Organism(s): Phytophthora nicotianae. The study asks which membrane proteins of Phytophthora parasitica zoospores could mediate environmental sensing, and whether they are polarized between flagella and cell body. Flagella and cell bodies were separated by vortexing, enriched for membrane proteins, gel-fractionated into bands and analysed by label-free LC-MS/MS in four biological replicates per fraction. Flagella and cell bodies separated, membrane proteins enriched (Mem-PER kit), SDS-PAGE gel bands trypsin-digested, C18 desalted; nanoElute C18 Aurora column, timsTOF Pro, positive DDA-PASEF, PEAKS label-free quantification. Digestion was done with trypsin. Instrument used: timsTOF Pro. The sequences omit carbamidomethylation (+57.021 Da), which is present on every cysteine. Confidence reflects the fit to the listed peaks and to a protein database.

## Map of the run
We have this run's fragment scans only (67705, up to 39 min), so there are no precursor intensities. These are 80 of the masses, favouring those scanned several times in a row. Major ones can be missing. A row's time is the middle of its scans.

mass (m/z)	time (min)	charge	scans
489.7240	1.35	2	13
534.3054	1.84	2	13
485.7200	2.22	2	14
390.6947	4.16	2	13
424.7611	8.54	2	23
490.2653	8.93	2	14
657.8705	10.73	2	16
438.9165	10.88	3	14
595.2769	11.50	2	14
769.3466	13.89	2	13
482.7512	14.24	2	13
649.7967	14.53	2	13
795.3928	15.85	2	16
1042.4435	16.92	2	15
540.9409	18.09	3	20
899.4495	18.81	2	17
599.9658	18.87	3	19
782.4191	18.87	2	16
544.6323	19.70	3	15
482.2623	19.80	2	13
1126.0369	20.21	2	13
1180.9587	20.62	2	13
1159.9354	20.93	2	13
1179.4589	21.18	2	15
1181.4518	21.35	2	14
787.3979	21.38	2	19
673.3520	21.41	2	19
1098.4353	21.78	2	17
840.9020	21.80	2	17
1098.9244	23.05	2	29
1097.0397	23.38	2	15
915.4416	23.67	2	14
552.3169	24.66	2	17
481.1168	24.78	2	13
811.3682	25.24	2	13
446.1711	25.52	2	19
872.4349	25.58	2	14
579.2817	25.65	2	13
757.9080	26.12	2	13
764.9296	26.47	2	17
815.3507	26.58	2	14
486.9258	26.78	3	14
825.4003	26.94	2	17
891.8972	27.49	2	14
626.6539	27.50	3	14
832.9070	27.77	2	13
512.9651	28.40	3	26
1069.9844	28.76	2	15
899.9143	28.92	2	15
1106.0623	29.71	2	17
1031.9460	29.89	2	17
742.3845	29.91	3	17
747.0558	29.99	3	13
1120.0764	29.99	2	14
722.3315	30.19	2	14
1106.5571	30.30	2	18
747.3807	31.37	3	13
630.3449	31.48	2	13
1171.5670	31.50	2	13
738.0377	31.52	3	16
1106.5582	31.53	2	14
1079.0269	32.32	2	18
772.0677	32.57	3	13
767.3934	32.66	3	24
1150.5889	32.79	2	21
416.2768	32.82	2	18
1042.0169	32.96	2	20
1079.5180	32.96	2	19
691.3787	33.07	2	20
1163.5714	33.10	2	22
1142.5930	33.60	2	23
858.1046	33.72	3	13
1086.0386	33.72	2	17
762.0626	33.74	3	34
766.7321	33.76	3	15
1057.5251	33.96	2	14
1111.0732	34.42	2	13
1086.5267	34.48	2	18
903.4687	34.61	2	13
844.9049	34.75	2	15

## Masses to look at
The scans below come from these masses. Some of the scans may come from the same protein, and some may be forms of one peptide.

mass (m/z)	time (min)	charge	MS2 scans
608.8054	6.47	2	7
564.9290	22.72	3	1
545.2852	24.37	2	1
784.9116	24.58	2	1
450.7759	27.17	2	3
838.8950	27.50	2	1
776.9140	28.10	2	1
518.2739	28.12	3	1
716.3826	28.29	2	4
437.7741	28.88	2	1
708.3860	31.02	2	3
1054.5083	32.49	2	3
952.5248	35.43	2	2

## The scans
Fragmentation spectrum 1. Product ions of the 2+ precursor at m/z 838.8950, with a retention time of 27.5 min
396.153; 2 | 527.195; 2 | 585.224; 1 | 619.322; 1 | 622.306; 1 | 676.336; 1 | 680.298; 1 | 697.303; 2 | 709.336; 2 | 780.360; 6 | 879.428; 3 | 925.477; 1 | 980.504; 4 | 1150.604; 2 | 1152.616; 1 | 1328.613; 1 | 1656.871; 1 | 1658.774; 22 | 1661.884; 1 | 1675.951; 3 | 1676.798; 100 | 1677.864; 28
Top candidate: EHEMGITVASCLMAK
Certainty: 90%
Fragment assignments: p 1676.80, y7 780.36, y9 980.50, y8 879.43, b3 396.15, b6 697.30, y6 709.34, y11 1150.60, b4 527.20, y5 622.31, b12 1328.61

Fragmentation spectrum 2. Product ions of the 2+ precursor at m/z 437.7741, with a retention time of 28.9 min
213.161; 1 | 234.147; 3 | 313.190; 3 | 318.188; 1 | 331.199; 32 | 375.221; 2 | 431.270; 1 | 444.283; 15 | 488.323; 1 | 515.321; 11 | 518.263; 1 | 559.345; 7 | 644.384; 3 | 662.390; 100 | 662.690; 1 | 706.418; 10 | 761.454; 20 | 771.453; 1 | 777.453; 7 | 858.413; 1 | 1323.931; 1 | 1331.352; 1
Top candidate: LVFALPSK
Certainty: 99%
Fragment assignments: y6 662.39, y3 331.20, y7 761.45, y4 444.28, y5 515.32, y6-H2O 644.38, y3-H2O 313.19, y2 234.15, b2 213.16, b4 431.27

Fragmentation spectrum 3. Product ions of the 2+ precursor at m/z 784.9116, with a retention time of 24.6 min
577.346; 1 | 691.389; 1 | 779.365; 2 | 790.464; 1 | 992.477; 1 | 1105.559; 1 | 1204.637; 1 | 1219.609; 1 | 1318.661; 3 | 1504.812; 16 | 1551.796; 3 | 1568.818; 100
Top candidate: HIVNLNVGDELAM(ox)K
Certainty: 90%
Fragment assignments: p 1568.82, y12 1318.66, y7 779.37, b11 1204.64, b5 577.35, y11 1219.61, b7 790.46, b6 691.39, y9 992.48, y10 1105.56

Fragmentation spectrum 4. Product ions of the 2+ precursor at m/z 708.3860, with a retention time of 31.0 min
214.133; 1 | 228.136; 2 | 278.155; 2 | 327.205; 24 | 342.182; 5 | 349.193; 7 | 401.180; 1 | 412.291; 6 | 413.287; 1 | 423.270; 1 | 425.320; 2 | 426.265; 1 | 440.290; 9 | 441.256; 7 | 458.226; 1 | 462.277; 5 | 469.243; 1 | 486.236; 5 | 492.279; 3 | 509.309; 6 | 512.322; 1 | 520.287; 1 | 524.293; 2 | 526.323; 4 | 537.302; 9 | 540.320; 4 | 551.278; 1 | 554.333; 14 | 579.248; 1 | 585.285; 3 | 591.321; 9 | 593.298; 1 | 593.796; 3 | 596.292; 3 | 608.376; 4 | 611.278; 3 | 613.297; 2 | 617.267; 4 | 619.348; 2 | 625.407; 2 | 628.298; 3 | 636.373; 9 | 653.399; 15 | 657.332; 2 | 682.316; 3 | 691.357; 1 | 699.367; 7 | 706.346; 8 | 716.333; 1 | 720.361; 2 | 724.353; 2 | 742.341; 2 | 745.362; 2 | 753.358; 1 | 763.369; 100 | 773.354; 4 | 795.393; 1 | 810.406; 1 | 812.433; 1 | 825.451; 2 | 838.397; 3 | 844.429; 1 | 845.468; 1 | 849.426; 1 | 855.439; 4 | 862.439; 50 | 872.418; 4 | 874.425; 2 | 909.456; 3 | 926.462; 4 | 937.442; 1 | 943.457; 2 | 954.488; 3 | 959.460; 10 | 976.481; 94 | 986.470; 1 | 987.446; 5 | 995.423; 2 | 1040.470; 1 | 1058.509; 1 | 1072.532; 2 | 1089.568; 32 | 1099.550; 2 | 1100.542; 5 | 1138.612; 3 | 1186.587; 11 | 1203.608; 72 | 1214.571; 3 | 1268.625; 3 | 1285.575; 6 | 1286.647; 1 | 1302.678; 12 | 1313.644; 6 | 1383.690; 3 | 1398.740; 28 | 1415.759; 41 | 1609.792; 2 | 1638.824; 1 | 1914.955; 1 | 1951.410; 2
Top candidate: IVNLNVGDELAMK
Certainty: 99%
Fragment assignments: y7 763.37, y9 976.48, y11 1203.61, y8 862.44, p 1415.76, y10 1089.57, b3 327.21, b6 653.40, b5 554.33, y12 1302.68, y11-NH3 1186.59, y9-NH3 959.46, y5 591.32, b4 440.29, b6-NH3 636.37, b5-NH3 537.30, y6 706.35, y3 349.19, a4 412.29, int(NLN) 342.18, y4 462.28, b11 1138.61, y11-NH3++ 593.80, b9 954.49, y2 278.16, y10-NH3 1072.53, int(NL) 228.14, y7-H2O 745.36, b8 825.45, a6 625.41, y11-H2O++ 593.30, y8-H2O 844.43

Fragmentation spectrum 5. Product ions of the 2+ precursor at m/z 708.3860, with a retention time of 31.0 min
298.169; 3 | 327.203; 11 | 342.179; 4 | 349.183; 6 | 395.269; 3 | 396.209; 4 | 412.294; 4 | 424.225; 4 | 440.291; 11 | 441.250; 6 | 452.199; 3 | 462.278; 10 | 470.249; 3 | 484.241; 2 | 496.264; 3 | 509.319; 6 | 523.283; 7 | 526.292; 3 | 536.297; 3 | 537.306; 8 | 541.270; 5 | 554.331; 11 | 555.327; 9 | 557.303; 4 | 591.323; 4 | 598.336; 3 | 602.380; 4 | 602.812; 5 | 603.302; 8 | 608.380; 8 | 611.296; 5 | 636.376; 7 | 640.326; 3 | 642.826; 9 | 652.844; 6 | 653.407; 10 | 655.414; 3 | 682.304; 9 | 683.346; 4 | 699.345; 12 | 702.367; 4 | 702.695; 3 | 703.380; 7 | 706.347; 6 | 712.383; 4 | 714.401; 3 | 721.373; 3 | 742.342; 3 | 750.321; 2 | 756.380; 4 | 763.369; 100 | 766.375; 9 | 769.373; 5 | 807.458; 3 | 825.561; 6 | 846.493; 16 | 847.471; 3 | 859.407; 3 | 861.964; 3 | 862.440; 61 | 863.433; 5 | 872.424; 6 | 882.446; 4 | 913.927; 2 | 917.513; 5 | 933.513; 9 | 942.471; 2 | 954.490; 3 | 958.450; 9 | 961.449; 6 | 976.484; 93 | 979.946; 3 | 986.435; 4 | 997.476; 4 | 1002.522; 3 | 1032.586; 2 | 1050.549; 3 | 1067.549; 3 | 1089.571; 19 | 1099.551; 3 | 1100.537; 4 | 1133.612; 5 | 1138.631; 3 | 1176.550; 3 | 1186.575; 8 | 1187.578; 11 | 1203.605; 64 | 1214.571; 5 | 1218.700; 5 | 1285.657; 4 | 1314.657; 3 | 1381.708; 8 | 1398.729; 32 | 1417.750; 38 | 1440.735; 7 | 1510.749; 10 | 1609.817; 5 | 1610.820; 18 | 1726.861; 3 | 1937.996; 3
Same precursor as scan 4 and at about the same time. Recurring here: that scan's y4, y5, y6, y7, y8, y9, y10 and y11.
Top candidate: IVNLNVGDELAMK
Certainty: 99%
Fragment assignments: y7 763.37, y9 976.48, y11 1203.61, y8 862.44, y10 1089.57, b3 327.20, b5 554.33, b4 440.29, y11-NH3 isotope 1187.58, b6 653.41, y4 462.28, b5-NH3 537.31, y11-NH3 1186.58, b6-NH3 636.38, y6 706.35, int(VNLN) 441.25, y12-NH3 1285.66, a4 412.29, y5 591.32, int(NLN) 342.18, b11 1138.63, b9 954.49, b10-NH3 1050.55

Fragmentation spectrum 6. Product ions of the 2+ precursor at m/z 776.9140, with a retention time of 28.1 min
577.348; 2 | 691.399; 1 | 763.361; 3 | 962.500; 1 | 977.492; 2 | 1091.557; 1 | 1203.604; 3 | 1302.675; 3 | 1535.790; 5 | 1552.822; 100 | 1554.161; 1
Compared with scan 3, the neutral mass is about 16.00 Da lighter. The peaks in common include scan 3's b5 and b6. Shifted by that mass: scan 3's y7 to 763.36, y11 to 1203.60, y12 to 1302.68.
Top candidate: HIVNLNVGDELAMK
Certainty: 90%
Fragment assignments: p 1552.82, y12 1302.68, y11 1203.60, y7 763.36, b5 577.35, b9 962.50, b6 691.40, b10 1091.56

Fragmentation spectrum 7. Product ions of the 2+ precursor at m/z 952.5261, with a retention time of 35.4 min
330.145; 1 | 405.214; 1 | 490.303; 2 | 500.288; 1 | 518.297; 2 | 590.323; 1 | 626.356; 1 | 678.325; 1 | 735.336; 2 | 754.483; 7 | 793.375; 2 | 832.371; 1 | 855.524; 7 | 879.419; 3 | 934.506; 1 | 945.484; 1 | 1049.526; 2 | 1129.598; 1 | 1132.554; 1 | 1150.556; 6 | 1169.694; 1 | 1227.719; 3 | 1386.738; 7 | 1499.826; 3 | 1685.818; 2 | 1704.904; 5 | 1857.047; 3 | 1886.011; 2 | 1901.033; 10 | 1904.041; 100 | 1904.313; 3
Top candidate: SIGFLCGGSGITPALQVVK
Certainty: 90%
Fragment assignments: p 1904.04, y8 855.52, y7 754.48, y14 1386.74, b12 1150.56, y15 1499.83, b9 879.42, b5 518.30, b11 1049.53, a5 490.30, b7 735.34, b12-H2O 1132.55, b4 405.21, b6 678.33, y12 1169.69, b5-H2O 500.29

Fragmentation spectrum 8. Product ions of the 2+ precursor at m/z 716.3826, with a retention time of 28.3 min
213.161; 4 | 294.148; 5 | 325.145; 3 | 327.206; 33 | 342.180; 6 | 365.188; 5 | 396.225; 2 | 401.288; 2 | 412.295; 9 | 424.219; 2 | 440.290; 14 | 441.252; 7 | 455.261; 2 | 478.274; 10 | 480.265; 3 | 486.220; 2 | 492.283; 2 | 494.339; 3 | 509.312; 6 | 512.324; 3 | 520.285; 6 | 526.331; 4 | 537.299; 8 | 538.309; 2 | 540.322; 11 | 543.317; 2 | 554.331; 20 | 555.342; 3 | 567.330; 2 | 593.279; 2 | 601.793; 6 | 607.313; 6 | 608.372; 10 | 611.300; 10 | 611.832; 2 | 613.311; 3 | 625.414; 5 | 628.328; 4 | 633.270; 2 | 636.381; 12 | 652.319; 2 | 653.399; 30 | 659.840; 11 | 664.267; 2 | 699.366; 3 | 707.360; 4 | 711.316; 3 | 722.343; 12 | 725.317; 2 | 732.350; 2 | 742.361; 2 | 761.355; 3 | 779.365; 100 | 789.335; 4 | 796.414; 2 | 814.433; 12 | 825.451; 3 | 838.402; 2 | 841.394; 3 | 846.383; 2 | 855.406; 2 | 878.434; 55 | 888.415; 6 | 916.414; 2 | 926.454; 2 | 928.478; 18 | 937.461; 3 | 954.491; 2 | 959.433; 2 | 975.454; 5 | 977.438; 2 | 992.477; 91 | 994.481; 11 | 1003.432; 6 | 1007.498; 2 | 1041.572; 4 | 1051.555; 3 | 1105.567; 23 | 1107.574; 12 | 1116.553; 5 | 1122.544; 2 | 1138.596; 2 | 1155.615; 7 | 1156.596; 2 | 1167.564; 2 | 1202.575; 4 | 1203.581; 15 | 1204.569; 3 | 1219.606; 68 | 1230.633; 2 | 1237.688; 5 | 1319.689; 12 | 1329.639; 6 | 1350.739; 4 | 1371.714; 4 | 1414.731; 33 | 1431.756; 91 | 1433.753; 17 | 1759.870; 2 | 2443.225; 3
Compared with scan 4, this peptide measures about 15.99 Da heavier. Recurring here: that scan's b3, b4, b5, b6, b8 and b9. Moved by the same mass: that scan's y2 to 294.15, y3 to 365.19, y4 to 478.27, y5 to 607.31, y6 to 722.34.
Top candidate: IVNLNVGDELAM(ox)K
Certainty: 99%
Fragment assignments: y7 779.37, p 1431.76, y9 992.48, y11 1219.61, y8 878.43, b3 327.21, b6 653.40, y10 1105.57, b5 554.33, y9-CH4SO 928.48, b4 440.29, b6-NH3 636.38, y8-CH4SO 814.43, y6 722.34, y12++ 659.84, y4 478.27, a4 412.30, int(NLN) 342.18, y5 607.31, y11-NH3++ 601.79, y9-NH3 975.45, y3 365.19, y2 294.15, y11-NH3 1202.58, b2 213.16, b9-NH3 937.46, b8 825.45, y7-H2O 761.36, b9 954.49, y5-CH4SO 543.32

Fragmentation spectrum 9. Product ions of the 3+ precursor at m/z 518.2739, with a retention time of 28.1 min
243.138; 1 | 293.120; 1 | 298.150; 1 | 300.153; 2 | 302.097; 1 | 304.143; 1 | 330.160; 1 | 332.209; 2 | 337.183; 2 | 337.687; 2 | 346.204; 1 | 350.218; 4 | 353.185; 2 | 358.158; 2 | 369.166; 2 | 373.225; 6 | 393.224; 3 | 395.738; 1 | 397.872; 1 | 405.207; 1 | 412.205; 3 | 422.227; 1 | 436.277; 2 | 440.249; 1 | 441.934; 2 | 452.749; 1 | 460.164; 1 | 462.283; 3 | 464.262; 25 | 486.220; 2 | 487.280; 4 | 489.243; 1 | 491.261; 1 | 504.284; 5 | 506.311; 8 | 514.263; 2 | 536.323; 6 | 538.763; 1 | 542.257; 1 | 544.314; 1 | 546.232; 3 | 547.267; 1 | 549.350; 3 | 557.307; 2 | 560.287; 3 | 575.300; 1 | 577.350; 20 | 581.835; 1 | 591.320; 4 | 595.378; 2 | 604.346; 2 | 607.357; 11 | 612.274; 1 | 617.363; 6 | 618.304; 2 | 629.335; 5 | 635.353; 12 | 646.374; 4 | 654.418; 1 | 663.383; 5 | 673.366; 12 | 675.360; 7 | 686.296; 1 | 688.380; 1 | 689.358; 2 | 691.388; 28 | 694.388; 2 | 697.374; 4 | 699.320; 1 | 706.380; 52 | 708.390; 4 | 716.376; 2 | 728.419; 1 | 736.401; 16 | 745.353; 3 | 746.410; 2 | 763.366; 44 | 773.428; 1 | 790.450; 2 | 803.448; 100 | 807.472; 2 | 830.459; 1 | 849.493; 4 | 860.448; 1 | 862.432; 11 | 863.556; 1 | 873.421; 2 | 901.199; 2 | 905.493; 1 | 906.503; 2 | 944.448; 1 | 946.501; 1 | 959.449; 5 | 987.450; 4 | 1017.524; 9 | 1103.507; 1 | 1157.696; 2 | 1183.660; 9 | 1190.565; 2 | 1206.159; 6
The same neutral mass as scan 6, at another charge and at about the same time. Shared peaks include scan 6's b5, b6 and y7.
Top candidate: HIVNLNVGDELAMK
Certainty: 90%
Fragment assignments: y7 763.37, b6 691.39, b4 464.26, b5 577.35, b6-H2O 673.37, y8 862.43, y9-NH3 959.45, b12-H2O++ 629.34, b3 350.22, y13++ 708.39, y5 591.32, y4 462.28, a5 549.35, y7-H2O 745.35, b6-NH3++ 337.69, b7 790.45, b3-H2O 332.21, b6++ 346.20, int(GDE) 302.10, b7++ 395.74, b8-NH3 830.46, b7-NH3 773.43
Another precursor seems to contribute: MTPAEIFAR, charge 2, m/z 518.27; its peaks: y3 393.22, y4 506.31, y5 635.35, y7 803.45

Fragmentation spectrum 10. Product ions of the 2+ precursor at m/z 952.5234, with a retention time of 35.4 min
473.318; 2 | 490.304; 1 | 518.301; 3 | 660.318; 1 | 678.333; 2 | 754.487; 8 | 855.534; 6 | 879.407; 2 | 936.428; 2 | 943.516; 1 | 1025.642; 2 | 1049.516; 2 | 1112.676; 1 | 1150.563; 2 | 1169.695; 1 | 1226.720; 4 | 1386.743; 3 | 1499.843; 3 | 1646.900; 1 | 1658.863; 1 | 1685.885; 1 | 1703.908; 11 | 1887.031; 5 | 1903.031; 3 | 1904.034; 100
Same precursor as scan 7 and at about the same time. The peaks in common include scan 7's b9, b11, b12, y7, y8, y12, y14 and y15.
Top candidate: SIGFLCGGSGITPALQVVK
Certainty: 99%
Fragment assignments: p 1904.03, y7 754.49, y8 855.53, y13 1226.72, y14 1386.74, y15 1499.84, b5 518.30, y10 1025.64, b12 1150.56, b6 678.33, b11 1049.52, b9 879.41, b10 936.43, b6-H2O 660.32, y16 1646.90, y11 1112.68, y12 1169.70, a5 490.30, p-H2O++ 943.52, b17 1658.86

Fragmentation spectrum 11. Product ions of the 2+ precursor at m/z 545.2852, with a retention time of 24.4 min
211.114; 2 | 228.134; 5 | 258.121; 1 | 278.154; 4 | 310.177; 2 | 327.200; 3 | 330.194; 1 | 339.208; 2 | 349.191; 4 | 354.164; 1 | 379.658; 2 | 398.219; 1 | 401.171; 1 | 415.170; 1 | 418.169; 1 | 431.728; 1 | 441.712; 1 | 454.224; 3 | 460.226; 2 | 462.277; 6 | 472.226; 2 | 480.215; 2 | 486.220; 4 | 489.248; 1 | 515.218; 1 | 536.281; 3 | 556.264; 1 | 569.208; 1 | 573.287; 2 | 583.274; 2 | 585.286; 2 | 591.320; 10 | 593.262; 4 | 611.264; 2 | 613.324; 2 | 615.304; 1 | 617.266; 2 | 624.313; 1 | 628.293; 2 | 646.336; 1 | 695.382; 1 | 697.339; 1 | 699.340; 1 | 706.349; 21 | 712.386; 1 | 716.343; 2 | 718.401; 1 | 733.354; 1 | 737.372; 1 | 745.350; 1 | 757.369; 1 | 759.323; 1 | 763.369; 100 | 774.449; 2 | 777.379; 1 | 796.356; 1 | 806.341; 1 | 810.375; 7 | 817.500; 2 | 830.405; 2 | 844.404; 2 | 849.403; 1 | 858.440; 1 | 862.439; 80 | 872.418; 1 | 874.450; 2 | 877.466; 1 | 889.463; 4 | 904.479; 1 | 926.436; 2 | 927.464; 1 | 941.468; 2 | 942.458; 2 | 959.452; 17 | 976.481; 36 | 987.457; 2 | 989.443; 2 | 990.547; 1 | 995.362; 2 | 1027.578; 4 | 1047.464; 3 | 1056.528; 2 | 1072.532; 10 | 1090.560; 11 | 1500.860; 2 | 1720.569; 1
Relative to scan 4, this peptide measures about 326.20 Da lighter. Shared peaks include scan 4's y2, y3, y4, y5, y6, y7, y8 and y9. Moved by the same mass: scan 4's b5 to 228.13 (b2 here), b6 to 327.20 (b3 here), b9 to 628.29 (b6 here).
Top candidate: LNVGDELAMK
Certainty: 99%
Fragment assignments: y7 763.37, y8 862.44, y9 976.48, y6 706.35, y9-NH3 959.45, y5 591.32, y4 462.28, b2 228.13, y2 278.15, y3 349.19, b3 327.20, p-H2O++ 536.28, b6 628.29, b9-NH3 926.44, b6-NH3 611.26, b3-NH3 310.18, int(VGDE) 401.17, y7-H2O 745.35, y8++ 431.73

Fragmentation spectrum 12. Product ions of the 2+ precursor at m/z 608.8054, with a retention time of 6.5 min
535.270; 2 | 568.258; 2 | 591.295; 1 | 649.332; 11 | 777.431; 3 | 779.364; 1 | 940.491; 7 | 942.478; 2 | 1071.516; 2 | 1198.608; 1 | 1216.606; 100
Top candidate: FEYKPNQYK
Certainty: 99%
Fragment assignments: p 1216.61, y5 649.33, y7 940.49, y6 777.43, y8++ 535.27

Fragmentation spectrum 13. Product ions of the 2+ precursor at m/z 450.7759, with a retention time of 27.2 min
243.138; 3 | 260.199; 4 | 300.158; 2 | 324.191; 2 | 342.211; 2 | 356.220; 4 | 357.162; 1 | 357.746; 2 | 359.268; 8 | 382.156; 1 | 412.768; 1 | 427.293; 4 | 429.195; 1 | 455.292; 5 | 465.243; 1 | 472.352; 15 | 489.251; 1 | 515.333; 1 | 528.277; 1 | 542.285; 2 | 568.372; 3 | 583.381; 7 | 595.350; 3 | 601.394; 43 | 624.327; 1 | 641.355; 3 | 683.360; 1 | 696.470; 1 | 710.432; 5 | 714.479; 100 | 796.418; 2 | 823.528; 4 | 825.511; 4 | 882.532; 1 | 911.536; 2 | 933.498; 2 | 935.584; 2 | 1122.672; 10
Top candidate: GELELVIK
Certainty: 99%
Fragment assignments: y6 714.48, y5 601.39, y4 472.35, y3 359.27, y5-H2O 583.38, int(LELV) 455.29, int(LEL) 356.22, y2 260.20, y7-H2O 825.51, b6 641.36, y6++ 357.75, b3 300.16, b5 542.29, b4 429.20, y6-H2O 696.47

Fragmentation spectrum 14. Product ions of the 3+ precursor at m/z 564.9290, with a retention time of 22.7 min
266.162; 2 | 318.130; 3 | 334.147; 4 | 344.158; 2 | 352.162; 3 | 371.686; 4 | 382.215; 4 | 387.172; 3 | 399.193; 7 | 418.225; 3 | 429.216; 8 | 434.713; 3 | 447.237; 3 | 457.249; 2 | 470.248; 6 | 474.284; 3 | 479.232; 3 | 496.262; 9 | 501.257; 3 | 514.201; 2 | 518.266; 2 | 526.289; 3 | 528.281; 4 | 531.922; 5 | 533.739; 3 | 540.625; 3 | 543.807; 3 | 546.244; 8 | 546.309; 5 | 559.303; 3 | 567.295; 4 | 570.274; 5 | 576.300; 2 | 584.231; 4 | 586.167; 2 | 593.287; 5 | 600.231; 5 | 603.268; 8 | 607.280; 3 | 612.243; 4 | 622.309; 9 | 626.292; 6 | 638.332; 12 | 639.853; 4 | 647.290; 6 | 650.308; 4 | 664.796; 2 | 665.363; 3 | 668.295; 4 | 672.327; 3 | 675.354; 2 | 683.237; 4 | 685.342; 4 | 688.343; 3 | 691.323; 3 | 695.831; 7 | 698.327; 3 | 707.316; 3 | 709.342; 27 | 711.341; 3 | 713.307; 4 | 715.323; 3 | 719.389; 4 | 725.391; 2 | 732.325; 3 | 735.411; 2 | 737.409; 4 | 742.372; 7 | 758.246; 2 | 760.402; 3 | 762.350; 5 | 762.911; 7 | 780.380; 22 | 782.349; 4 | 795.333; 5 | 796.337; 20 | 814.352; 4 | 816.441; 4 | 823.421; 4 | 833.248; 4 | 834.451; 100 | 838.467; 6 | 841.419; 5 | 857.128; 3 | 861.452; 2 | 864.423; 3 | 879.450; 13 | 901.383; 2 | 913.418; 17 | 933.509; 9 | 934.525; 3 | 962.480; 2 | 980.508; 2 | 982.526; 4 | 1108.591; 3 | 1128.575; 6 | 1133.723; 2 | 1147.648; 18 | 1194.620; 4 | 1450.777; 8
Compared with scan 1, the neutral mass is about 15.99 Da heavier. Recurring here: scan 1's y5, y6 and y9. Moved by the same mass: scan 1's b6 to 713.31.
Top candidate: EHEM(ox)GITVASCLMAK
Certainty: 90%
Fragment assignments: y6 709.34, y7 780.38, b7-H2O 796.34, b8 913.42, y8 879.45, y5 622.31, y11-NH3++ 567.30, b6 713.31, b7 814.35, y6-H2O 691.32, y9 980.51, y9-H2O 962.48

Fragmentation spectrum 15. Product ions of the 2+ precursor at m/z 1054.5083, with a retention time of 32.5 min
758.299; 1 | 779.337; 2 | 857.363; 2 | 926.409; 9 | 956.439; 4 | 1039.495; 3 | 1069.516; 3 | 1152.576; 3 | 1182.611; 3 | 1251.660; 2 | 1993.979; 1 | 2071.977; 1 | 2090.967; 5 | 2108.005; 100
Top candidate: NPDDSTQVVLIFCNQTEK
Certainty: 90%
Fragment assignments: p 2108.01, y7 926.41, b9 956.44, y8 1039.50, b10 1069.52, y9 1152.58, b11 1182.61, b8 857.36, y6 779.34, y10 1251.66, b7 758.30, y17 1993.98

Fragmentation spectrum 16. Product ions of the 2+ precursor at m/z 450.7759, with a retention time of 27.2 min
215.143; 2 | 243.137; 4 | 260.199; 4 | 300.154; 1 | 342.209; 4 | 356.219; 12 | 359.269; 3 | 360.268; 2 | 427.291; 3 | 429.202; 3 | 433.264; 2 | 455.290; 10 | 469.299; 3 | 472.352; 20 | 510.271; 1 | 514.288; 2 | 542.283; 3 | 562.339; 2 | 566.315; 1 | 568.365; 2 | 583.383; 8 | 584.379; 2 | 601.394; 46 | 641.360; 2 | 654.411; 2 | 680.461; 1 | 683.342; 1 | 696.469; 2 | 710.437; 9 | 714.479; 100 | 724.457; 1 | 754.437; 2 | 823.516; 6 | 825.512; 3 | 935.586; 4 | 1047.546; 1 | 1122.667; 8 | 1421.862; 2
The same precursor as scan 13 and at about the same time. Recurring here: that scan's b4, b5, b6, y2, y3, y4, y5 and y6.
Top candidate: GELELVIK
Certainty: 99%
Fragment assignments: y6 714.48, y5 601.39, y4 472.35, int(LEL) 356.22, int(LELV) 455.29, y5-H2O 583.38, int(EL) 243.14, y2 260.20, b4 429.20, y3 359.27, b5 542.28, y7-H2O 825.51, a5 514.29, y6-H2O 696.47, b6 641.36, b7 754.44, b3 300.15

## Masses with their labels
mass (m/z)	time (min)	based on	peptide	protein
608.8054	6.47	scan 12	FEYKPNQYK	cytochrome-b5 reductase (W2GA58)
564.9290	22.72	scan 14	EHEM(ox)GITVASCLMAK	cytochrome-b5 reductase (W2GA58)
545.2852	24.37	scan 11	LNVGDELAMK	cytochrome-b5 reductase (W2GA58)
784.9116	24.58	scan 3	HIVNLNVGDELAM(ox)K	cytochrome-b5 reductase (W2GA58)
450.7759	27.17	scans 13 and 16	GELELVIK	cytochrome-b5 reductase (W2GA58)
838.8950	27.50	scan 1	EHEMGITVASCLMAK	cytochrome-b5 reductase (W2GA58)
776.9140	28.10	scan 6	HIVNLNVGDELAMK	cytochrome-b5 reductase (W2GA58)
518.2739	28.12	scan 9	HIVNLNVGDELAMK	cytochrome-b5 reductase (W2GA58)
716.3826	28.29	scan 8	IVNLNVGDELAM(ox)K	cytochrome-b5 reductase (W2GA58)
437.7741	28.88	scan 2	LVFALPSK	cytochrome-b5 reductase (W2GA58)
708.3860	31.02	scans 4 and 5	IVNLNVGDELAMK	cytochrome-b5 reductase (W2GA58)
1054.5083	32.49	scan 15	NPDDSTQVVLIFCNQTEK	cytochrome-b5 reductase (W2GA58)
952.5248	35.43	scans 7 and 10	SIGFLCGGSGITPALQVVK	cytochrome-b5 reductase (W2GA58)

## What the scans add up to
- Scans 1, 2, 3, 4, 5, 6, 7, 8, 9, 10, 11, 12, 13, 14, 15 and 16: 9 peptides of cytochrome-b5 reductase (AM587_10008683, W2GA58). These scans cover residues 69-91, 113-120, 130-143, 149-176 and 181-198 of its 296 residues.